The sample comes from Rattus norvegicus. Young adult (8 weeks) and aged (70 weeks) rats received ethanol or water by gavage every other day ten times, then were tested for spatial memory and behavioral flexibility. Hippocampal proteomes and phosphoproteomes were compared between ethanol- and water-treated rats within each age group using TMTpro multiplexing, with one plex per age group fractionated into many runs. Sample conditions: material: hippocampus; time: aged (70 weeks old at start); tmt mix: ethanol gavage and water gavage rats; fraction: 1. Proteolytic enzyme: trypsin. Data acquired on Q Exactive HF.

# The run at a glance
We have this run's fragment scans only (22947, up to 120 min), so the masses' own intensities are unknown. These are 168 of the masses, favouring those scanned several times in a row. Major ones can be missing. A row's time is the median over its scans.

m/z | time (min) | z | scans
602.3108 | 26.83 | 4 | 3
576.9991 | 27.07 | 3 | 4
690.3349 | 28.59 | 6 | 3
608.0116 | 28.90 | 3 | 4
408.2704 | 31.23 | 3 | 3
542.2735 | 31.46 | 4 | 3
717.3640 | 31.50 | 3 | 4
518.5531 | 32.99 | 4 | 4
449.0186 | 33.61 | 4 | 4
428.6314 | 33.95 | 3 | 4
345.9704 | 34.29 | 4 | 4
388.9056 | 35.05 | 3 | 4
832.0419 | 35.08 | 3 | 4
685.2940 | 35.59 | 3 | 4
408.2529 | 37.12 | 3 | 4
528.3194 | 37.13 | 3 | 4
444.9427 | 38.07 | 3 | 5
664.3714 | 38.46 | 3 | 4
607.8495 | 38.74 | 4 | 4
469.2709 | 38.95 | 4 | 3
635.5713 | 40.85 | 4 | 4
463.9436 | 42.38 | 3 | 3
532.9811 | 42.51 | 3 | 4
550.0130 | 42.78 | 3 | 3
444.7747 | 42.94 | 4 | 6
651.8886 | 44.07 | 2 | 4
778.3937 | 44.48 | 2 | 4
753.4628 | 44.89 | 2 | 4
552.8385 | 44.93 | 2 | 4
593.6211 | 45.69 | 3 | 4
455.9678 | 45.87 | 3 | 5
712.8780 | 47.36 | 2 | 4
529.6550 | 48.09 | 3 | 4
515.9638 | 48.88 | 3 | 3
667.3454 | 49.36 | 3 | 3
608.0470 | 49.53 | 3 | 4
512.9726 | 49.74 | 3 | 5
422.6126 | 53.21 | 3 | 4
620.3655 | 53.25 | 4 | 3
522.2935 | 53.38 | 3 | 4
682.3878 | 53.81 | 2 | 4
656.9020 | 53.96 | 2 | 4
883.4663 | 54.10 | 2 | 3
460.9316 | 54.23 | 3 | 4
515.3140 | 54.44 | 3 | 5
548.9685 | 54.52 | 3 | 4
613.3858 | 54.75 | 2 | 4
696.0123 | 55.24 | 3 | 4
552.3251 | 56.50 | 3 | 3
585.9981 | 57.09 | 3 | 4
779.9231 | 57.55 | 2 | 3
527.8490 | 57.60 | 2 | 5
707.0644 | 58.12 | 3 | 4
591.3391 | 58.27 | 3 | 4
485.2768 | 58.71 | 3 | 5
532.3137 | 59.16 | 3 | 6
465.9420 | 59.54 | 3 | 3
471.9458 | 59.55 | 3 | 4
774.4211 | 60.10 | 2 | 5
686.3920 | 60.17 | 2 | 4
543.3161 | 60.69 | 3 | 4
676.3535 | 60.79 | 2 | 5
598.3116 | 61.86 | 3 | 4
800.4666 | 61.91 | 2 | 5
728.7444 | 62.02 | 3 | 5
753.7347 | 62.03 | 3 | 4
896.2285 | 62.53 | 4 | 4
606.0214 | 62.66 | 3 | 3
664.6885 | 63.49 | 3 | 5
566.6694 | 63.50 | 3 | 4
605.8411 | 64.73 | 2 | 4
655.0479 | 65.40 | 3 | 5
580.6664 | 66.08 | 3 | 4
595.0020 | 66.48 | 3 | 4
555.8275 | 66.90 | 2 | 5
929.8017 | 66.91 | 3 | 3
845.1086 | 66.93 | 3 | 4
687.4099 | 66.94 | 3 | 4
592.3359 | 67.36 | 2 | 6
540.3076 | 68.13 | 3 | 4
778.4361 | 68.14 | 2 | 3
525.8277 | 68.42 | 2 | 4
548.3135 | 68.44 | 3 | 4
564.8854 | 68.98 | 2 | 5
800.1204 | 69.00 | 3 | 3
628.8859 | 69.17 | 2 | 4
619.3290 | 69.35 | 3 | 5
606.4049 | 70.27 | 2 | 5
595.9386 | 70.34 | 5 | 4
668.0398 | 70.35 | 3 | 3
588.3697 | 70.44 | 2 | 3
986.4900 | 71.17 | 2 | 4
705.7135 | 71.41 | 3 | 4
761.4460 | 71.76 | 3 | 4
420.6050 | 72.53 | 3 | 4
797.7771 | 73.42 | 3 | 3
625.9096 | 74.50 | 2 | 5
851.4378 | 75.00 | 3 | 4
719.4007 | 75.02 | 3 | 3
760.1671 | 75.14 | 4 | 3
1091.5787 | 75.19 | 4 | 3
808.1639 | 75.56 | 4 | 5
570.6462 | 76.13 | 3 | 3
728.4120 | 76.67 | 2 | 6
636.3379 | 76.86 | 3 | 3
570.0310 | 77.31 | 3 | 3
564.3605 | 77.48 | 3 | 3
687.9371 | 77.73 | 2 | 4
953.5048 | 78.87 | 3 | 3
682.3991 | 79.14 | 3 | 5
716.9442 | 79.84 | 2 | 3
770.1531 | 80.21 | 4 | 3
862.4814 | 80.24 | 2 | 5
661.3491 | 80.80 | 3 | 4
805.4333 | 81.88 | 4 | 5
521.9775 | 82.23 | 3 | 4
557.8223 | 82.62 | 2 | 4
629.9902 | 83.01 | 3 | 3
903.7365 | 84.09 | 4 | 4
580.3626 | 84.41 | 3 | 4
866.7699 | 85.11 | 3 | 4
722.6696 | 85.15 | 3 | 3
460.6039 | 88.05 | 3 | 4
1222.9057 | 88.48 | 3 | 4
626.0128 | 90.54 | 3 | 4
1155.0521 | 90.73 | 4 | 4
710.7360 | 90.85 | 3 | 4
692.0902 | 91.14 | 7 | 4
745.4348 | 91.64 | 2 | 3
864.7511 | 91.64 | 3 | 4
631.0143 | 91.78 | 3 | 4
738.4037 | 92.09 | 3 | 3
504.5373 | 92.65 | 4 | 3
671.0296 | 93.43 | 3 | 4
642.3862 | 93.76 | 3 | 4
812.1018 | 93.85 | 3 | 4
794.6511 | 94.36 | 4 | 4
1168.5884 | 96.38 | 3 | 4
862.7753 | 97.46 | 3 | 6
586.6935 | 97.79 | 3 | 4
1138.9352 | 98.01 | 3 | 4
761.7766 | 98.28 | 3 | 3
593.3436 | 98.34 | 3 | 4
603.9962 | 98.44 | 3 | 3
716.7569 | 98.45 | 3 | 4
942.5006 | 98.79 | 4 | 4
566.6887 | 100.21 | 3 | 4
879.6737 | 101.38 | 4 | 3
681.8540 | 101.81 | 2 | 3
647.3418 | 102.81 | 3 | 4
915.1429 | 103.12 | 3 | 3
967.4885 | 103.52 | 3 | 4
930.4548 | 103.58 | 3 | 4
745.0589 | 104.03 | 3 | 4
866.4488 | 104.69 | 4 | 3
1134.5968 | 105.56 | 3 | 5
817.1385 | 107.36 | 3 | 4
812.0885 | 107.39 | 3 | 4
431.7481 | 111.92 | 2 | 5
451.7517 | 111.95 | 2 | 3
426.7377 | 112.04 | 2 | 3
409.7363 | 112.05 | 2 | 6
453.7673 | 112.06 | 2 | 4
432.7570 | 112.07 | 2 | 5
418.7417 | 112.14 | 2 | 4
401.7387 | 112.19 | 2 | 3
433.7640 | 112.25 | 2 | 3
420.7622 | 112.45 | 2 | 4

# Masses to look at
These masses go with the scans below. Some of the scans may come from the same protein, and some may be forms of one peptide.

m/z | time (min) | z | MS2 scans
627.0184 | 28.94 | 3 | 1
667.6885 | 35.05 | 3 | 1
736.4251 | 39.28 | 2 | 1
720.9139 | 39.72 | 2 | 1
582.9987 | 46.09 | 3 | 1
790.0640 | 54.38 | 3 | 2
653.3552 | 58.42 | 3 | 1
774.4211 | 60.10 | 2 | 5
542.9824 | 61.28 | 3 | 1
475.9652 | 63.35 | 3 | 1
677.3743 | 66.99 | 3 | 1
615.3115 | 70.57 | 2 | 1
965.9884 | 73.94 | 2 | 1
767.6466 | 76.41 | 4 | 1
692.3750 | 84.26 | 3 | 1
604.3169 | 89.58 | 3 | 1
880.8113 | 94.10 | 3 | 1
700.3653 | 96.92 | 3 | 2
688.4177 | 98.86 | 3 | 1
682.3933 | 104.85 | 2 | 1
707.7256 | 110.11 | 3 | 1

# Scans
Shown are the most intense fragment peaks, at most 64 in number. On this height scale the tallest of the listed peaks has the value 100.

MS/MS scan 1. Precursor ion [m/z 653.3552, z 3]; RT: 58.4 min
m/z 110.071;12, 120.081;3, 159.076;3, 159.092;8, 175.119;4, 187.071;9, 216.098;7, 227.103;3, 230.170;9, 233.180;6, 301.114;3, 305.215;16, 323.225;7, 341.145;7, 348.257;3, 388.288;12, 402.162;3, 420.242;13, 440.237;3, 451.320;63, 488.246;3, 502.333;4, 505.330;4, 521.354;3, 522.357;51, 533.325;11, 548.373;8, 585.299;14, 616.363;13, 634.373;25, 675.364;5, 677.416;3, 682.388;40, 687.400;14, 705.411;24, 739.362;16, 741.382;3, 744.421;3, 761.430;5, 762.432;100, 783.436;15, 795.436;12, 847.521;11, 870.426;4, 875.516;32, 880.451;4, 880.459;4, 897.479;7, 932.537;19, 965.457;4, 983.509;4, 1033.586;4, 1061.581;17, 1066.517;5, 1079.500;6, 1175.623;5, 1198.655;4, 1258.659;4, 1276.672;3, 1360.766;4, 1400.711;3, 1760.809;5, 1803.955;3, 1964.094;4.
Labelled peaks:
- internal GE-28, 159.076
- internal GE, 187.071
- internal NT, 216.098
- internal GEN, 301.114
- cleaved tag, 305.215
- internal GENT, 402.162
- b1, 420.242
- y5-18^2, 440.237
- y1, 451.320
- a2, 505.330
- y2, 522.357
- b2, 533.325
- b3-18, 616.363
- b3, 634.373
- a4, 677.416
- y3, 682.388
- b4-18, 687.400
- b4, 705.411
- b5-18, 744.421
- b5, 762.432
- y4, 783.436
- a6, 847.521
- b6, 875.516
- y5-17, 880.451
- y5, 897.479
- b7, 932.537
- a8, 1033.586
- b8, 1061.581
- y7-17, 1066.517
- b9, 1175.623
- b10-18, 1258.659
- b10, 1276.672
Candidate peptides:
#1 (tmtpro)-DLTAGLGENTC(cam)AK(tmtpro) | very high
From: E3 ubiquitin-protein ligase (Ubr3, D4A7F0)

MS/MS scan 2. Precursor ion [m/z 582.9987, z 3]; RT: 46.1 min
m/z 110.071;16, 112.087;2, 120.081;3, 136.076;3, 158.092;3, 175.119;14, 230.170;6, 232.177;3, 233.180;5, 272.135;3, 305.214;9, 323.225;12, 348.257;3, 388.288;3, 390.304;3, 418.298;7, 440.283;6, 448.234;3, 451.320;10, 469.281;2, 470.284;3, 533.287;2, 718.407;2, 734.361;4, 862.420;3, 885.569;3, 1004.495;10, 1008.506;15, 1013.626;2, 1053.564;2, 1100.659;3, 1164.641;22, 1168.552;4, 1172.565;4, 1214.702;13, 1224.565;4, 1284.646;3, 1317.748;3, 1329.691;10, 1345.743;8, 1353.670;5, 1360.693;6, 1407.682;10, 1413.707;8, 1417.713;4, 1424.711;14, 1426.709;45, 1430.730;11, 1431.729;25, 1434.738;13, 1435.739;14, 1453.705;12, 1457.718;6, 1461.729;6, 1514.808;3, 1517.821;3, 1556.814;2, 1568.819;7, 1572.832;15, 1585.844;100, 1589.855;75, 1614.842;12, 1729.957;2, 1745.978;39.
Labelled peaks: no ion series assigned
Candidate peptides: no peptide assigned

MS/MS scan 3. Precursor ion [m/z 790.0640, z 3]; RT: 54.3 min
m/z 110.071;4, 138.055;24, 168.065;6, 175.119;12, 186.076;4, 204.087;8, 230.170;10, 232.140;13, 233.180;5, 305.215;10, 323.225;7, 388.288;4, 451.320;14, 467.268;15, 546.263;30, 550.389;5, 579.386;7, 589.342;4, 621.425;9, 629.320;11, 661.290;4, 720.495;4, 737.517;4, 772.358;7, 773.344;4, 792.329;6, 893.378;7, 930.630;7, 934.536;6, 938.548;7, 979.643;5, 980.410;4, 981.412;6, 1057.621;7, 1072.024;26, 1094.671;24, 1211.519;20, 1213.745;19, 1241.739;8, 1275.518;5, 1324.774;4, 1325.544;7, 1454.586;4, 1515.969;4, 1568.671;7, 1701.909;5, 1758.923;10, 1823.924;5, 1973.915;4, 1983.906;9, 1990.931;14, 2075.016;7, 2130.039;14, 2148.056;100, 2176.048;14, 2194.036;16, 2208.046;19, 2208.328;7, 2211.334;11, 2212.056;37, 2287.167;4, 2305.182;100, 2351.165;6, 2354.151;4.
Labelled peaks:
- y1, 175.119
- cleaved tag, 305.215
- y5, 546.263
- y6, 661.290
- b1, 737.517
- y7, 792.329
- y8, 893.378
- b3, 979.643
- y9, 980.410
- b4, 1094.671
- a5, 1213.745
- b5, 1241.739
- b6-64, 1324.774
- y12-64, 1325.544
- y13-64, 1454.586
- b10-64, 1758.923
- b14-18, 2176.048
Candidate peptides:
#1 (tmtpro)-K(tmtpro)LEDFM(ox)STMDANGER | very high
From: Spectrin beta chain, non-erythrocytic 2 (Sptbn2, Q9QWN8)

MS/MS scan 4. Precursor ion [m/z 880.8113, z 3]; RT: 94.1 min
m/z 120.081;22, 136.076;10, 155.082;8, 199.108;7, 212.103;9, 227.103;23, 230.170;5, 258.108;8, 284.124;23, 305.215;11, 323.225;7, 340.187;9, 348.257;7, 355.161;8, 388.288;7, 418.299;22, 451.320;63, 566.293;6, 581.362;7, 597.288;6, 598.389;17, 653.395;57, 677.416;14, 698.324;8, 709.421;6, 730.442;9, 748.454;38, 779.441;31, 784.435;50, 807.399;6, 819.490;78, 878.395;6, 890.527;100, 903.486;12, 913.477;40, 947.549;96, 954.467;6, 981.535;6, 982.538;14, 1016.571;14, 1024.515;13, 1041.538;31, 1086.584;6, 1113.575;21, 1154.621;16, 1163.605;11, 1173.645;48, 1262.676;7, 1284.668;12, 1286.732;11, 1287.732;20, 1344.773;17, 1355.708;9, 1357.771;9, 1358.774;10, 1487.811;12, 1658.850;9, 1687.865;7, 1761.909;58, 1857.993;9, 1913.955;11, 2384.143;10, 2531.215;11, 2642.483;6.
Labelled peaks:
- internal GP, 155.082
- internal PE-28, 199.108
- internal PE, 227.103
- internal QE, 258.108
- internal GPE, 284.124
- cleaved tag, 305.215
- internal PEL, 340.187
- internal AGPE, 355.161
- y1, 451.320
- y2, 653.395
- b4, 677.416
- b5-18, 730.442
- b5, 748.454
- y3, 784.435
- b6, 819.490
- b7, 890.527
- y4, 913.477
- b8, 947.549
- y5-17, 1024.515
- y5, 1041.538
- y6, 1154.621
- b10, 1173.645
- b11, 1286.732
- b12, 1357.771
- b12 13C, 1358.774
Candidate peptides:
#1 (tmtpro)-TLGTAAAGPELAELQEMW(ox)K(tmtpro) | low
#2 (tmtpro)-TLGTAAAGPELAELQEM(ox)WK(tmtpro) | low
From: Spectrin beta chain, non-erythrocytic 2 (Sptbn2, Q9QWN8)

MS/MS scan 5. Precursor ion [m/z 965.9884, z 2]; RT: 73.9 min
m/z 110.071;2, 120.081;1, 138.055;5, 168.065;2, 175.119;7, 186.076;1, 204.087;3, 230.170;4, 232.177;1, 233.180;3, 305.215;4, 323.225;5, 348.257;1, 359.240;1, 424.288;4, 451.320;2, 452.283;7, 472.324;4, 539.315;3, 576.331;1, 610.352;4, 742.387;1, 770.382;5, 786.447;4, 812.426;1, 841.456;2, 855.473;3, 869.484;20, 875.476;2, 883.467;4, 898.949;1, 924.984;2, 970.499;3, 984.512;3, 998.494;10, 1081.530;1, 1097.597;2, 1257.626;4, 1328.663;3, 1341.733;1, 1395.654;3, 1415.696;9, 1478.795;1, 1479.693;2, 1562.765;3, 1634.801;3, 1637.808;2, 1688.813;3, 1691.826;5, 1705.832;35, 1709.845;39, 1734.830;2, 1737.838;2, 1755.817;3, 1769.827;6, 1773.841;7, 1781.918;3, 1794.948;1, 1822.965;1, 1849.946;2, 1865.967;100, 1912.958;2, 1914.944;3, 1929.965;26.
Labelled peaks:
- Imm-F, 120.081
- y1, 175.119
- cleaved tag, 305.215
- y3, 359.240
- a1, 424.288
- b1, 452.283
- y4, 472.324
- b2, 539.315
- b3, 610.352
- a4, 742.387
- b4, 770.382
- y7, 786.447
- a5, 855.473
- y8-64, 869.484
- b5, 883.467
- a6, 970.499
- y9-64, 984.512
- b6, 998.494
- b7-64, 1081.530
- y10-64, 1097.597
- y11-64, 1257.626
- y12-64, 1328.663
- b10-64, 1395.654
- y13-64, 1415.696
- y13, 1479.693
Candidate peptides:
#1 (tmtpro)-FSAC(cam)IDM(ox)GQELLAR | high
From: Spectrin beta chain, non-erythrocytic 2 (Sptbn2, Q9QWN8)

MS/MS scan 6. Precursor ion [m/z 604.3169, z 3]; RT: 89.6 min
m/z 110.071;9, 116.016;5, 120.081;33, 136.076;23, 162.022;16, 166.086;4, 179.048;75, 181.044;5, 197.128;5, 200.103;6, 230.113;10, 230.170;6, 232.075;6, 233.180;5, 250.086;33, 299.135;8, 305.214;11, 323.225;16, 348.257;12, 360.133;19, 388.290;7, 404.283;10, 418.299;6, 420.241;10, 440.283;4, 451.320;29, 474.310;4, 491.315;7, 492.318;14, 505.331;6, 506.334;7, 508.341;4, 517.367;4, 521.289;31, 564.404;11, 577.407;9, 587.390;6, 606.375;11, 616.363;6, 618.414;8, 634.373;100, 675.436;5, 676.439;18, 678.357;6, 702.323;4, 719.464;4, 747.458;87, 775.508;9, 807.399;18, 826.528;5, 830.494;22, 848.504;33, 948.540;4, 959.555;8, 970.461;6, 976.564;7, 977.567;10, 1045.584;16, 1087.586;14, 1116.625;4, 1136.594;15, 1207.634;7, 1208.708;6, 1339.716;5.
Labelled peaks:
- y1, 179.048
- internal AQ, 200.103
- internal TQ, 230.113
- y2-18, 232.075
- y2, 250.086
- cleaved tag, 305.214
- internal QC(cam)A, 360.133
- b1, 420.241
- b2, 521.289
- a3, 606.375
- b3-18, 616.363
- b3, 634.373
- a4, 719.464
- b4, 747.458
- b5-18, 830.494
- b5, 848.504
- b6, 976.564
- b7, 1136.594
- b8, 1207.634
Candidate peptides:
#1 (tmtpro)-DTLITQC(cam)AQILAC(cam) | very high
From: SEC24 homolog C, COPII coat complex component (Sec24c, A0A0G2K626)

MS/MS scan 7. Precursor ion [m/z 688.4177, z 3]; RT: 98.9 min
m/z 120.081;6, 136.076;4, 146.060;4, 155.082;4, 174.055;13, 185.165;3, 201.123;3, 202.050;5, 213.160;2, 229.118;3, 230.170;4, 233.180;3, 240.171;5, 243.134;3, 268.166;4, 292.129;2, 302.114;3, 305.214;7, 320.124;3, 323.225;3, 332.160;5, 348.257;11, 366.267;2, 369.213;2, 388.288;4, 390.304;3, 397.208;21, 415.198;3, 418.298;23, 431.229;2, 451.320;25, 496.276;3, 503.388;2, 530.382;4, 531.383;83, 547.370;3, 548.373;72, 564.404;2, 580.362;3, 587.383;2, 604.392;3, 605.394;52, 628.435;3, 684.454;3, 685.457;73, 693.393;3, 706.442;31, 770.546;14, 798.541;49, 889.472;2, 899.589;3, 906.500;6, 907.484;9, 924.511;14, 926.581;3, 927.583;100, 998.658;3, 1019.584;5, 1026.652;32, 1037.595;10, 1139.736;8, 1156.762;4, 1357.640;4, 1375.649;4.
Labelled peaks:
- internal PG, 155.082
- internal VL-28, 185.165
- internal EV-28, 201.123
- internal VL, 213.160
- internal EV, 229.118
- internal IE, 243.134
- internal LPG, 268.166
- internal W(diox)T-28, 292.129
- internal W(diox)T-18, 302.114
- cleaved tag, 305.214
- internal W(diox)T, 320.124
- internal LW(diox), 332.160
- a1, 390.304
- internal PGIE, 397.208
- b1, 418.298
- internal VLW(diox), 431.229
- y1, 451.320
- internal PGIEV, 496.276
- a2, 503.388
- b2, 531.383
- y2, 548.373
- y3-18, 587.383
- y3, 605.394
- b3, 628.435
- b4, 685.457
- y4, 706.442
- a5, 770.546
- b5, 798.541
- a6, 899.589
- y5-18, 906.500
- y5-17, 907.484
- y5, 924.511
- b6, 927.583
- a7, 998.658
- y6-18, 1019.584
- b7, 1026.652
- y6, 1037.595
- b8, 1139.736
Candidate peptides:
#1 (tmtpro)-LLPGIEVLW(diox)TGPK(tmtpro) | high
From: Protein O-GlcNAcase (Oga, Q8VIJ5)

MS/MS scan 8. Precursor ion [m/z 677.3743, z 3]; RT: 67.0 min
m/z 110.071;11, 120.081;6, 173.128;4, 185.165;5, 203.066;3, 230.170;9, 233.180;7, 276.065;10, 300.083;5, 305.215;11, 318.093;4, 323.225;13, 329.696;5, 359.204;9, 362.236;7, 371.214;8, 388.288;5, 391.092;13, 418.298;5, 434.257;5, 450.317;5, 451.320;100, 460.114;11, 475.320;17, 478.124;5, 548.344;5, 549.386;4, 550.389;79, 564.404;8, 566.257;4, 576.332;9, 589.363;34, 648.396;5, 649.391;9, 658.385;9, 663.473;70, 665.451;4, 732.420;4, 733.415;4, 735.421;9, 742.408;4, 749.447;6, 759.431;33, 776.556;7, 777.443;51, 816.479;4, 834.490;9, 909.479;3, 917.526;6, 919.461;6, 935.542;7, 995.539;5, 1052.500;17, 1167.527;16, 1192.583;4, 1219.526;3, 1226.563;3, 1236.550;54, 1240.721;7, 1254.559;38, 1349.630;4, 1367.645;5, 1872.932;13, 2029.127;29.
Labelled peaks:
- internal DS, 203.066
- internal C(cam)D, 276.065
- internal DDS-18, 300.083
- cleaved tag, 305.215
- internal DDS, 318.093
- b1, 362.236
- internal C(cam)DD, 391.092
- y1, 451.320
- b2, 475.320
- internal C(cam)DDS, 478.124
- y2, 550.389
- b3, 589.363
- b4-18, 658.385
- y3, 663.473
- a5, 749.447
- b5-18, 759.431
- y4, 776.556
- b5, 777.443
- b6-18, 919.461
- b7, 1052.500
- b8, 1167.527
- a9, 1226.563
- b9-18, 1236.550
- b9, 1254.559
- b10-18, 1349.630
- b10, 1367.645
Candidate peptides:
#1 (tmtpro)-GLNSTC(cam)DDSILVK(tmtpro) | very high
From: Hexokinase-1 (Hk1, P05708)

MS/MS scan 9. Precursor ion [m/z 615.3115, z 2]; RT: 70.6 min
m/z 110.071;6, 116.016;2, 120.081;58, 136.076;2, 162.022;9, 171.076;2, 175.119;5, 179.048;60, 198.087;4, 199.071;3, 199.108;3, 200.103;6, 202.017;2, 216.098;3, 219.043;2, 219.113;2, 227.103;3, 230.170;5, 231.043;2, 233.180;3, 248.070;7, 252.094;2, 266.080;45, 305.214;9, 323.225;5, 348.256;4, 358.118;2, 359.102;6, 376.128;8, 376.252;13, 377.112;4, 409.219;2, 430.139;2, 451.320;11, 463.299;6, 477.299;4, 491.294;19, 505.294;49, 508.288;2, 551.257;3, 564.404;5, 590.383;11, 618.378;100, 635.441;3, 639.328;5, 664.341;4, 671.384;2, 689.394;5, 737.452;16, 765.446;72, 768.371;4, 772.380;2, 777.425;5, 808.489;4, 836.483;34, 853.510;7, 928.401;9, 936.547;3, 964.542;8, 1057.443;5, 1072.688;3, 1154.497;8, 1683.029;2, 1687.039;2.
Labelled peaks:
- Imm-F, 120.081
- y1, 179.048
- internal QS-18, 198.087
- internal AQ, 200.103
- internal QS, 216.098
- internal FA, 219.113
- y2-18, 248.070
- y2, 266.080
- cleaved tag, 305.214
- a1, 348.256
- y3-18, 376.128
- b1, 376.252
- y3-17, 377.112
- a2, 477.299
- b2, 505.294
- a3, 590.383
- b3, 618.378
- a4, 737.452
- b4, 765.446
- a5, 808.489
- b5, 836.483
- a6, 936.547
- b6, 964.542
Candidate peptides:
#1 (tmtpro)-AELFAQSC(cam) | very high
From: Spectrin beta chain, non-erythrocytic 2 (Sptbn2, Q9QWN8)

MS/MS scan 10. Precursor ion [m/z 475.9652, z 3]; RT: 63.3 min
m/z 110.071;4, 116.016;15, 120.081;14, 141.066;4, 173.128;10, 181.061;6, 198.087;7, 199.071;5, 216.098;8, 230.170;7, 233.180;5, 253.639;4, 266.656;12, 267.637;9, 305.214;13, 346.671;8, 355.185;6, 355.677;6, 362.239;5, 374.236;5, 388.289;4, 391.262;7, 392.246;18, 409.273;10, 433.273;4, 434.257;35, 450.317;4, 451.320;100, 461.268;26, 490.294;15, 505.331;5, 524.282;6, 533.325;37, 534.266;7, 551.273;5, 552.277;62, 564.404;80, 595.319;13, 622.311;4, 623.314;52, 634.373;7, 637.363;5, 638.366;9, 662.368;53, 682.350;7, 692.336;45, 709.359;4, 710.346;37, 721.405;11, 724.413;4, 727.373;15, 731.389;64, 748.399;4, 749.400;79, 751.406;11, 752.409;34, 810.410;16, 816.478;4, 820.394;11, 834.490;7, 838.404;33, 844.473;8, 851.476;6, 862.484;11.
Labelled peaks:
- cleaved tag, 305.214
- b1, 434.257
- y1, 451.320
- a2, 505.331
- b2, 533.325
- y2, 564.404
- a3, 634.373
- b3, 662.368
- a4, 721.405
- b4-18, 731.389
- b4, 749.400
- a5, 834.490
- b5-18, 844.473
- b5, 862.484
Candidate peptides:
#1 (tmtpro)-EVESLIK(tmtpro) | high
From: Spectrin beta chain, non-erythrocytic 2 (Sptbn2, Q9QWN8)

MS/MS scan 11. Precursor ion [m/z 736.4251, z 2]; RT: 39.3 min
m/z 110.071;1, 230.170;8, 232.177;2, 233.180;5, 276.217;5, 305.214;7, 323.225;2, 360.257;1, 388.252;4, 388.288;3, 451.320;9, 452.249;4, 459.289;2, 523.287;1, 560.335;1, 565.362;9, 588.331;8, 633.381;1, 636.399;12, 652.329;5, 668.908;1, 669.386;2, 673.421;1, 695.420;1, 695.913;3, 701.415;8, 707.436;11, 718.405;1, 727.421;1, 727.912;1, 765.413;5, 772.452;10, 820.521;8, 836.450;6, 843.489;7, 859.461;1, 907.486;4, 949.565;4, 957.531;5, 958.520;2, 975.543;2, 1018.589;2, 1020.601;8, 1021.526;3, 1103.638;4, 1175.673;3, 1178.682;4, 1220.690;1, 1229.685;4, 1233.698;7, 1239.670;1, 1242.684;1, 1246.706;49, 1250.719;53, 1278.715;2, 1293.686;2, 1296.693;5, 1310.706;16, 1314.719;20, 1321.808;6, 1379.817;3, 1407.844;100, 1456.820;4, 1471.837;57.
Labelled peaks:
- cleaved tag, 305.214
- y1, 451.320
- b1, 452.249
- b2-64, 459.289
- b2, 523.287
- y2, 565.362
- b3-64, 588.331
- y3, 636.399
- b3, 652.329
- b4-64, 701.415
- y4, 707.436
- precursor-18^2, 727.421
- precursor-17^2, 727.912
- b4, 765.413
- b5-64, 772.452
- y5, 820.521
- b5, 836.450
- b6-64, 843.489
- b6, 907.486
- y6, 949.565
- b7-64, 957.531
- y7, 1020.601
- b7, 1021.526
- precursor, 1471.837
Candidate peptides:
#1 (tmtpro)-M(ox)AELAANK(tmtpro) | very high
From: Spectrin beta chain, non-erythrocytic 2 (Sptbn2, Q9QWN8)

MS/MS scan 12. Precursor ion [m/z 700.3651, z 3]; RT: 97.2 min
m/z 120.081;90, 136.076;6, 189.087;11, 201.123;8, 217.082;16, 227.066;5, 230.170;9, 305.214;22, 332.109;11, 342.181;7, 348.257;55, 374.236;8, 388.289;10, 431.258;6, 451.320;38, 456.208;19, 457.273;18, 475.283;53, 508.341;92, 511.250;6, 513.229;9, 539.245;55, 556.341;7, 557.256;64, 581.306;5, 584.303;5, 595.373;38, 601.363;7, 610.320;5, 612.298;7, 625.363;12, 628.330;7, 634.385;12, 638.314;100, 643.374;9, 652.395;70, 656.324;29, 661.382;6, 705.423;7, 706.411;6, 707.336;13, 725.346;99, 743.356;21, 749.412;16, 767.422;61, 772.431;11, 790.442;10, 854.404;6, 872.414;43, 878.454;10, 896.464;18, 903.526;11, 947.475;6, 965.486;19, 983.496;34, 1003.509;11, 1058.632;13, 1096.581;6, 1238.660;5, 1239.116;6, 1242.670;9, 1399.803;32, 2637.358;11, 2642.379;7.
Labelled peaks:
- Imm-F, 120.081
- internal SE-28, 189.087
- internal TV, 201.123
- internal SE, 217.082
- cleaved tag, 305.214
- internal SED, 332.109
- y1, 451.320
- b1, 456.208
- y2, 508.341
- b2-18, 539.245
- b2, 557.256
- y3, 595.373
- a3, 628.330
- y4-18, 634.385
- b3-18, 638.314
- y4, 652.395
- b3, 656.324
- b4-18, 725.346
- b4, 743.356
- y5-18, 749.412
- y5, 767.422
- b5-18, 872.414
- y6-18, 878.454
- y6, 896.464
- y7-18, 965.486
- y7, 983.496
- b6, 1003.509
- y8, 1096.581
Candidate peptides:
#1 (tmtpro)-C(triox)TVSFLLSEDGSGK(tmtpro) | high
From: Hexokinase-1 (Hk1, P05708)

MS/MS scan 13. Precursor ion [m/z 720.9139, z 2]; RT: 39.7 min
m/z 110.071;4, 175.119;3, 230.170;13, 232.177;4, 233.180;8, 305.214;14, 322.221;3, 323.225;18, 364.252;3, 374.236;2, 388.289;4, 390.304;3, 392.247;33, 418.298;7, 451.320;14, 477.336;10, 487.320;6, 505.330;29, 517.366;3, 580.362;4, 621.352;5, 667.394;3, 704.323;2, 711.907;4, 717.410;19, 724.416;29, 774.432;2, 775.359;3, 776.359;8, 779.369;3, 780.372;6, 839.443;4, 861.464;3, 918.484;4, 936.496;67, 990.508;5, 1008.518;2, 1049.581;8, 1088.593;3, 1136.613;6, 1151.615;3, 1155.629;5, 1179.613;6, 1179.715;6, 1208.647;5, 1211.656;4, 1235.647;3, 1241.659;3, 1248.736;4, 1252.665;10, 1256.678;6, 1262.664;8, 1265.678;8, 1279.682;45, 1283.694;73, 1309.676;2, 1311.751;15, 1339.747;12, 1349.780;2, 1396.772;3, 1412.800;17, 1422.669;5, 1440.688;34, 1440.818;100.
Labelled peaks:
- cleaved tag, 305.214
- a1, 364.252
- b1, 392.247
- y1, 451.320
- a2, 477.336
- b2-18, 487.320
- b2, 505.330
- y2, 580.362
- y3, 667.394
- precursor-18^2, 711.907
- b4, 717.410
- y4, 724.416
- b5, 774.432
- y5, 839.443
- b6, 861.464
- y6-18, 918.484
- y6, 936.496
- b7, 990.508
- y7, 1049.581
- precursor, 1440.818
Candidate peptides:
#1 (tmtpro)-SIPDGSEK(tmtpro) | very high
From: Hexokinase-1 (Hk1, P05708)

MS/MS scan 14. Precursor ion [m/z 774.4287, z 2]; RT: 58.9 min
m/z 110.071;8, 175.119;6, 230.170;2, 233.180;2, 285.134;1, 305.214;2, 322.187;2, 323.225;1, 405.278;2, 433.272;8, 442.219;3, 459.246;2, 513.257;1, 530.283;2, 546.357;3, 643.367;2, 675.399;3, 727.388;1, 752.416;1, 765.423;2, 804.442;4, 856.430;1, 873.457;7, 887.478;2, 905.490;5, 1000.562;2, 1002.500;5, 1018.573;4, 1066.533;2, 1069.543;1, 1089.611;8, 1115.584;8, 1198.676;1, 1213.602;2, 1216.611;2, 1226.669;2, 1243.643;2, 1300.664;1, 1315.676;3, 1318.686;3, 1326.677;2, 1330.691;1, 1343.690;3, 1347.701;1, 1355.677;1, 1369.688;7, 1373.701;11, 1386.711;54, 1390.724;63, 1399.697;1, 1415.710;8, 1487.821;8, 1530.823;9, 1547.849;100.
Labelled peaks:
- Imm-H, 110.071
- y1, 175.119
- cleaved tag, 305.214
- y2, 322.187
- a1, 405.278
- b1, 433.272
- y3-17, 442.219
- y3, 459.246
- y4-17, 513.257
- y4, 530.283
- b2, 546.357
- y5, 643.367
- b3, 675.399
- y6-17, 727.388
- precursor-18^2, 765.423
- b4, 804.442
- y7-17, 856.430
- y7, 873.457
- b5-18, 887.478
- b5, 905.490
- b6-18, 1000.562
- y8, 1002.500
- b6, 1018.573
- b7, 1089.611
- y9, 1115.584
- a8, 1198.676
- b8, 1226.669
- precursor, 1547.849
Candidate peptides:
#1 (tmtpro)-QIEETLAHFR | very high
From: Hexokinase-1 (Hk1, P05708)

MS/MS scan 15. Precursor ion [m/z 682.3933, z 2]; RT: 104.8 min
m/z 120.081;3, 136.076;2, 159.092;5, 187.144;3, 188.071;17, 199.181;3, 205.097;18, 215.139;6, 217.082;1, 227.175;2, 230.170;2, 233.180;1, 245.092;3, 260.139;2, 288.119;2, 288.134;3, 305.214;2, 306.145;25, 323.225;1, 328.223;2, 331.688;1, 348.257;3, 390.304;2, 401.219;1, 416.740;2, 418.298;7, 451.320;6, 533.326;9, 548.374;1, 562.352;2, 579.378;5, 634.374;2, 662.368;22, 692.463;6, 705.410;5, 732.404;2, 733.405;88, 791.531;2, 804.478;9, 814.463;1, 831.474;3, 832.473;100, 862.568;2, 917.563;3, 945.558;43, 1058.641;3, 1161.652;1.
Labelled peaks:
- Imm-W, 159.092
- internal IT-28, 187.144
- internal LI-28, 199.181
- y1, 205.097
- internal IT, 215.139
- internal LI, 227.175
- y2-18, 288.134
- cleaved tag, 305.214
- y2, 306.145
- internal LIT, 328.223
- a1, 390.304
- y3-18, 401.219
- b1, 418.298
- b2, 533.326
- a3, 634.374
- b3, 662.368
- a4, 705.410
- b4, 733.405
- a5, 804.478
- b5-18, 814.463
- b5, 832.473
- a6, 917.563
- b6, 945.558
- b7, 1058.641
Candidate peptides:
#1 (tmtpro)-IDEAVLITW | very high
From: Hexokinase-1 (Hk1, P05708)

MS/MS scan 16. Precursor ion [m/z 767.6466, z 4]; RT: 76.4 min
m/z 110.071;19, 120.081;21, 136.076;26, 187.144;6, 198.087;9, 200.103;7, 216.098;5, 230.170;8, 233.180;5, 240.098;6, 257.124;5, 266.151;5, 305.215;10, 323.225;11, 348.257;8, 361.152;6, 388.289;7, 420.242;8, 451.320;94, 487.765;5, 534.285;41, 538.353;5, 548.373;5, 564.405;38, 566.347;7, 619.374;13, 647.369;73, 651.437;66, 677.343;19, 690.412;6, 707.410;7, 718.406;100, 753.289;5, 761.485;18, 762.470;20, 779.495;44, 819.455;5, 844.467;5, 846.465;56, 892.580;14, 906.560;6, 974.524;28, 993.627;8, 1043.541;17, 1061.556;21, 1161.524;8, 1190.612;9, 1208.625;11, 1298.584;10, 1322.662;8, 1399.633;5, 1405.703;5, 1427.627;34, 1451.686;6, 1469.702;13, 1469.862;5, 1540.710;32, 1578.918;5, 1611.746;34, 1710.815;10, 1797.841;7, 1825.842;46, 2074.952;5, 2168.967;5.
Labelled peaks:
- Imm-F, 120.081
- Imm-Y, 136.076
- internal QS-18, 198.087
- internal AQ, 200.103
- internal QS, 216.098
- internal QQ, 257.124
- cleaved tag, 305.215
- b1, 420.242
- y1, 451.320
- b2, 534.285
- y2, 564.405
- a3, 619.374
- b3, 647.369
- y3, 651.437
- a4, 690.412
- b4, 718.406
- y4-18, 761.485
- y4-17, 762.470
- y4, 779.495
- b5, 846.465
- y5, 892.580
- b6, 974.524
- y6, 993.627
- b7-18, 1043.541
- b7, 1061.556
- b8-18, 1190.612
- b8, 1208.625
- b9, 1322.662
- b10-64, 1405.703
- b10-18, 1451.686
- b10, 1469.702
- b13, 1797.841
- b15, 2074.952
Candidate peptides:
#1 (tmtpro)-DNLAQQSFNM(ox)EQANYTIQSLK(tmtpro) | very high
From: Charged multivesicular body protein 5 (Chmp5, Q4QQV8)

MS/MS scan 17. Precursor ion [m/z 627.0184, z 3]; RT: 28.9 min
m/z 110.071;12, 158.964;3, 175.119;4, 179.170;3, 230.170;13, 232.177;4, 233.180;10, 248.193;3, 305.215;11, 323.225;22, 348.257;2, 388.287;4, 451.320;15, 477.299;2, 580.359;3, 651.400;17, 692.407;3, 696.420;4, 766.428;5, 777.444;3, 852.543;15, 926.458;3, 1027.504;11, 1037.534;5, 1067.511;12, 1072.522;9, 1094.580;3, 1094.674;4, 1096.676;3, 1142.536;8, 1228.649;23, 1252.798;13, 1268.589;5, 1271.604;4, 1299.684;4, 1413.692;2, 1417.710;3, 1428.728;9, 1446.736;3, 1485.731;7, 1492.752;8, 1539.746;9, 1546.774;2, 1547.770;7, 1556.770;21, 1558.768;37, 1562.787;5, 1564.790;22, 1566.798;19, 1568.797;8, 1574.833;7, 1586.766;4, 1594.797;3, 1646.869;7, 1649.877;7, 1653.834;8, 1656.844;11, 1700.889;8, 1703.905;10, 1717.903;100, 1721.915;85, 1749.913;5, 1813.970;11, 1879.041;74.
Labelled peaks:
- cleaved tag, 305.215
- y1, 451.320
- b3^2, 477.299
- y2, 580.359
- y3, 651.400
- y4, 766.428
- b2, 852.543
- y5, 926.458
- y6, 1027.504
- y7, 1142.536
- b5, 1228.649
- b6, 1299.684
- b7, 1428.728
- precursor, 1879.041
Candidate peptides:
#1 (tmtpro)-K(tmtpro)DTC(cam)DAEK(tmtpro) | very high
From: E3 ubiquitin-protein ligase (Ubr3, D4A7F0)

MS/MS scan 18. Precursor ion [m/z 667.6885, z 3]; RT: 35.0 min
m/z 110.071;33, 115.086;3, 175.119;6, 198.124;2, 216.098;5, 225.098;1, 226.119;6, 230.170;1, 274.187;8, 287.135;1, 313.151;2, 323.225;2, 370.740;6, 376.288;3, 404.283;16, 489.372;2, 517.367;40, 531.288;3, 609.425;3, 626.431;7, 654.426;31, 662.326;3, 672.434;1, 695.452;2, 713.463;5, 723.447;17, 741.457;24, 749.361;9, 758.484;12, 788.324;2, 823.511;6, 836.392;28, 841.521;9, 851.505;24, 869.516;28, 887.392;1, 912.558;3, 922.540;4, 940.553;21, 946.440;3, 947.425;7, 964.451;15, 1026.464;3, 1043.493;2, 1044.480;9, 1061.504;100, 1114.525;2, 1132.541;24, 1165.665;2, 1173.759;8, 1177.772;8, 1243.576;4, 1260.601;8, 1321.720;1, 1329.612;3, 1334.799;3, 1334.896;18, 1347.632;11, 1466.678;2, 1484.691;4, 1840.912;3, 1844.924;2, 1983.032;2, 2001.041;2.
Labelled peaks:
- Imm-H, 110.071
- y1, 175.119
- internal PQ-28, 198.124
- internal SQ, 216.098
- internal HS, 225.098
- internal PQ, 226.119
- y2, 274.187
- internal SQA, 287.135
- internal PQS, 313.151
- a1, 376.288
- b1, 404.283
- a2, 489.372
- b2, 517.367
- y4, 531.288
- a3, 626.431
- b3, 654.426
- y5, 662.326
- a4, 713.463
- b4-18, 723.447
- b4, 741.457
- y6, 749.361
- y7, 836.392
- a5, 841.521
- b5-18, 851.505
- b5, 869.516
- a6, 912.558
- b6-18, 922.540
- b6, 940.553
- y8-18, 946.440
- y8-17, 947.425
- y8, 964.451
- y9-18, 1043.493
- y9-17, 1044.480
- y9, 1061.504
- y10-18, 1114.525
- y10, 1132.541
- b8, 1165.665
- y11-17, 1243.576
- y11, 1260.601
- b10-18, 1321.720
- y12-18, 1329.612
- y12, 1347.632
- y13-18, 1466.678
- y13, 1484.691
- precursor, 2001.041
Candidate peptides:
#1 (tmtpro)-VLHSQAPQSSMQEVR | very high
From: AarF domain-containing protein kinase 1 (Adck1, A0A8I5Y874)

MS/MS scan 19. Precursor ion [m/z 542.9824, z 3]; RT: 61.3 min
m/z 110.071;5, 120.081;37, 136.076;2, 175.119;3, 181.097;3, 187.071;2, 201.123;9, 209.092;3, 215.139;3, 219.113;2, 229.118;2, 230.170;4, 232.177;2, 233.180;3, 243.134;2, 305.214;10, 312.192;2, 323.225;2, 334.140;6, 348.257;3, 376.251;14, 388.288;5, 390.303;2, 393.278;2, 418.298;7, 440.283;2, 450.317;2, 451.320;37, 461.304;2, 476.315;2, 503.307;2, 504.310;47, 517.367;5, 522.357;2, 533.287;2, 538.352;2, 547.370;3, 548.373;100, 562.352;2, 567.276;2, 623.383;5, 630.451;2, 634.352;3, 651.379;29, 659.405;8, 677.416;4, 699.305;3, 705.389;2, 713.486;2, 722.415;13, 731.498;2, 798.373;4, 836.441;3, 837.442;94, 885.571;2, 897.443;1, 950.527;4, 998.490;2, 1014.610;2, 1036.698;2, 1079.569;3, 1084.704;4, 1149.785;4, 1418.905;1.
Labelled peaks:
- Imm-F, 120.081
- internal AD, 187.071
- internal DI-28, 201.123
- internal IE-28, 215.139
- internal FA, 219.113
- internal DI, 229.118
- internal IE, 243.134
- cleaved tag, 305.214
- internal FAD, 334.140
- a1, 348.257
- b1, 376.251
- y1, 451.320
- a2, 476.315
- b2, 504.310
- y2, 548.373
- a3, 623.383
- b3-17, 634.352
- b3, 651.379
- y3-18, 659.405
- y3, 677.416
- b4-17, 705.389
- b4, 722.415
- b5, 837.442
- b6, 950.527
- b7, 1079.569
Candidate peptides:
#1 (tmtpro)-AQFADIEPK(tmtpro) | very high
From: Egl nine homolog 1 (Egln1, P59722)
Likely also present: (tmtpro)-IVITVVEEHER, 3+, precursor 543.32. Ions: y1 175.119, b2 517.367, b3 630.451, y5 699.305, b4 731.498, y6 798.373, y7 897.443, y8 998.490

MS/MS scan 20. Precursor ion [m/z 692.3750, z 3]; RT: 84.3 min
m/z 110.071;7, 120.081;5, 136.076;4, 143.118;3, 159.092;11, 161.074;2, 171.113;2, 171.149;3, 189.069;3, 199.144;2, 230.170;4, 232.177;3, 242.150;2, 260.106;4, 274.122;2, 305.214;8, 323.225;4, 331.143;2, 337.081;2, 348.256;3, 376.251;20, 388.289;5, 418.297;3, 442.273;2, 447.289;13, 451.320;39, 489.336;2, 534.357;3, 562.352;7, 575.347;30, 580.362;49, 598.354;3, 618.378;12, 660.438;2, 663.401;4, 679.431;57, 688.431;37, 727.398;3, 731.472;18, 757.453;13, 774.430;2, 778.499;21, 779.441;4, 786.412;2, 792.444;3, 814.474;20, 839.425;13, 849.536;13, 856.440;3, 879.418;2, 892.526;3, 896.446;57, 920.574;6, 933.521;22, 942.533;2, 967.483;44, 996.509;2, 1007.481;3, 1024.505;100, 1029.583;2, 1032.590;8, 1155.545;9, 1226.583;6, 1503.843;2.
Labelled peaks:
- internal AV-28, 143.118
- internal GM-28, 161.074
- internal AV, 171.113
- internal VV-28, 171.149
- internal GM, 189.069
- internal VV, 199.144
- internal QL, 242.150
- internal AGM, 260.106
- internal MAA, 274.122
- cleaved tag, 305.214
- internal AGMA, 331.143
- internal C(triox)GAG, 337.081
- a1, 348.256
- b1, 376.251
- b2, 447.289
- y1, 451.320
- y2-18, 562.352
- b3, 575.347
- y2, 580.362
- a4, 660.438
- y3, 679.431
- b4, 688.431
- y4, 778.499
- b5, 839.425
- y5, 849.536
- b6-17, 879.418
- b6, 896.446
- y6, 920.574
- b7, 967.483
- a8, 996.509
- b8-17, 1007.481
- b8, 1024.505
- b9, 1155.545
- b10, 1226.583
Candidate peptides:
#1 (tmtpro)-AAQLC(triox)GAGMAAVVEK(tmtpro) | high
From: Hexokinase-1 (Hk1, P05708)

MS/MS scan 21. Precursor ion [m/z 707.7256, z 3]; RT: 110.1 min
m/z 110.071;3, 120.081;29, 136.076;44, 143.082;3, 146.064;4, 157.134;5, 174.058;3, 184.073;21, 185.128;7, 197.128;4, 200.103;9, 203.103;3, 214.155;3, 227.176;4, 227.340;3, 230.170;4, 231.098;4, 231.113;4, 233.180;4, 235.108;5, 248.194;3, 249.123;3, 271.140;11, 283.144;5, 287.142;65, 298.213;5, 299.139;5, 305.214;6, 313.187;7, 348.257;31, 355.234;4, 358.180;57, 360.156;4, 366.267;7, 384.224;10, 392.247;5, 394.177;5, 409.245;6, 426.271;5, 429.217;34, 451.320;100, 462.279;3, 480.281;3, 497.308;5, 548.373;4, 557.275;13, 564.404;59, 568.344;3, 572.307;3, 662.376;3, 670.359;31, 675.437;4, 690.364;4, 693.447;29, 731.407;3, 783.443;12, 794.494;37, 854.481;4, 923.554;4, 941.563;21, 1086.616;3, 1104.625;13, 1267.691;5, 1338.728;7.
Labelled peaks:
- Imm-F, 120.081
- Imm-Y, 136.076
- internal AA, 143.082
- a1, 146.064
- internal IA-28, 157.134
- b1, 174.058
- internal IA, 185.128
- internal AQ, 200.103
- internal TE-28, 203.103
- internal LL, 227.176
- internal TE, 231.098
- internal FT-18, 231.113
- internal AY, 235.108
- internal FT, 249.123
- internal AAQ, 271.140
- b2, 287.142
- internal LLA, 298.213
- cleaved tag, 305.214
- internal AQL, 313.187
- internal QLL, 355.234
- b3, 358.180
- internal IAAQ, 384.224
- internal AQLL, 426.271
- b4, 429.217
- y1, 451.320
- y5-18^2, 462.279
- b5, 557.275
- y2, 564.404
- b6, 670.359
- y3-18, 675.437
- y3, 693.447
- b7, 783.443
- y4, 794.494
- b8, 854.481
- y5-18, 923.554
- y5, 941.563
- y6-18, 1086.616
- y6, 1104.625
- y7, 1267.691
- y8, 1338.728
Candidate peptides:
#1 (ac)-MIAAQLLAYYFTELK(tmtpro) | very high
From: Hexokinase-1 (Hk1, P05708)

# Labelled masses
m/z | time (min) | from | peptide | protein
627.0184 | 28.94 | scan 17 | (tmtpro)-K(tmtpro)DTC(cam)DAEK(tmtpro) | Ubr3
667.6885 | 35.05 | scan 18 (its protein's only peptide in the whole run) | (tmtpro)-VLHSQAPQSSMQEVR | Adck1 (rests on one peptide)
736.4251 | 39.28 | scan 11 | (tmtpro)-M(ox)AELAANK(tmtpro) | Sptbn2
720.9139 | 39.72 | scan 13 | (tmtpro)-SIPDGSEK(tmtpro) | Hk1
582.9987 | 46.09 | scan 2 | unassigned | -
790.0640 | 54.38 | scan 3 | (tmtpro)-K(tmtpro)LEDFM(ox)STMDANGER | Sptbn2
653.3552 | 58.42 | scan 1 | (tmtpro)-DLTAGLGENTC(cam)AK(tmtpro) | Ubr3
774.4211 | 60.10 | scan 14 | (tmtpro)-QIEETLAHFR | Hk1
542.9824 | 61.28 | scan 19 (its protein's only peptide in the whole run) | (tmtpro)-AQFADIEPK(tmtpro) | Egln1 (rests on one peptide)
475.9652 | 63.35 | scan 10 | (tmtpro)-EVESLIK(tmtpro) | Sptbn2
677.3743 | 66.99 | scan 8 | (tmtpro)-GLNSTC(cam)DDSILVK(tmtpro) | Hk1
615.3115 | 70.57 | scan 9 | (tmtpro)-AELFAQSC(cam) | Sptbn2
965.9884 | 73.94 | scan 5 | (tmtpro)-FSAC(cam)IDM(ox)GQELLAR | Sptbn2
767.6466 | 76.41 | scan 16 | (tmtpro)-DNLAQQSFNM(ox)EQANYTIQSLK(tmtpro) | Chmp5
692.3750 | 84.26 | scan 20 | (tmtpro)-AAQLC(triox)GAGMAAVVEK(tmtpro) | Hk1
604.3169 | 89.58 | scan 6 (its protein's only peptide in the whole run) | (tmtpro)-DTLITQC(cam)AQILAC(cam) | Sec24c (rests on one peptide)
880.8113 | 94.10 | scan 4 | (tmtpro)-TLGTAAAGPELAELQEMW(ox)K(tmtpro) (site uncertain) | Sptbn2
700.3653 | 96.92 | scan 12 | (tmtpro)-C(triox)TVSFLLSEDGSGK(tmtpro) | Hk1
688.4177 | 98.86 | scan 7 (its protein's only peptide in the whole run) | (tmtpro)-LLPGIEVLW(diox)TGPK(tmtpro) | Oga (rests on one peptide)
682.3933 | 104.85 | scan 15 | (tmtpro)-IDEAVLITW | Hk1
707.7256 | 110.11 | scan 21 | (ac)-MIAAQLLAYYFTELK(tmtpro) | Hk1

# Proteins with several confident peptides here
- Scans 1 and 17: 2 peptides of E3 ubiquitin-protein ligase (Ubr3, D4A7F0). These scans cover residues 275-287 and 1593-1600 of its 1886 residues.
- Scans 3, 4, 5, 9, 10 and 11: 6 peptides of Spectrin beta chain, non-erythrocytic 2 (Sptbn2, Q9QWN8). These scans cover residues 1213-1227, 1323-1330, 1385-1392, 1553-1571, 1963-1976 and 2047-2053 of its 2388 residues.
- Scans 8, 12, 13, 14, 15, 20 and 21: 7 peptides of Hexokinase-1 (Hk1, P05708). These scans cover residues 1-15, 70-77, 163-171, 469-478, 808-820, 830-844 and 886-899 of its 918 residues.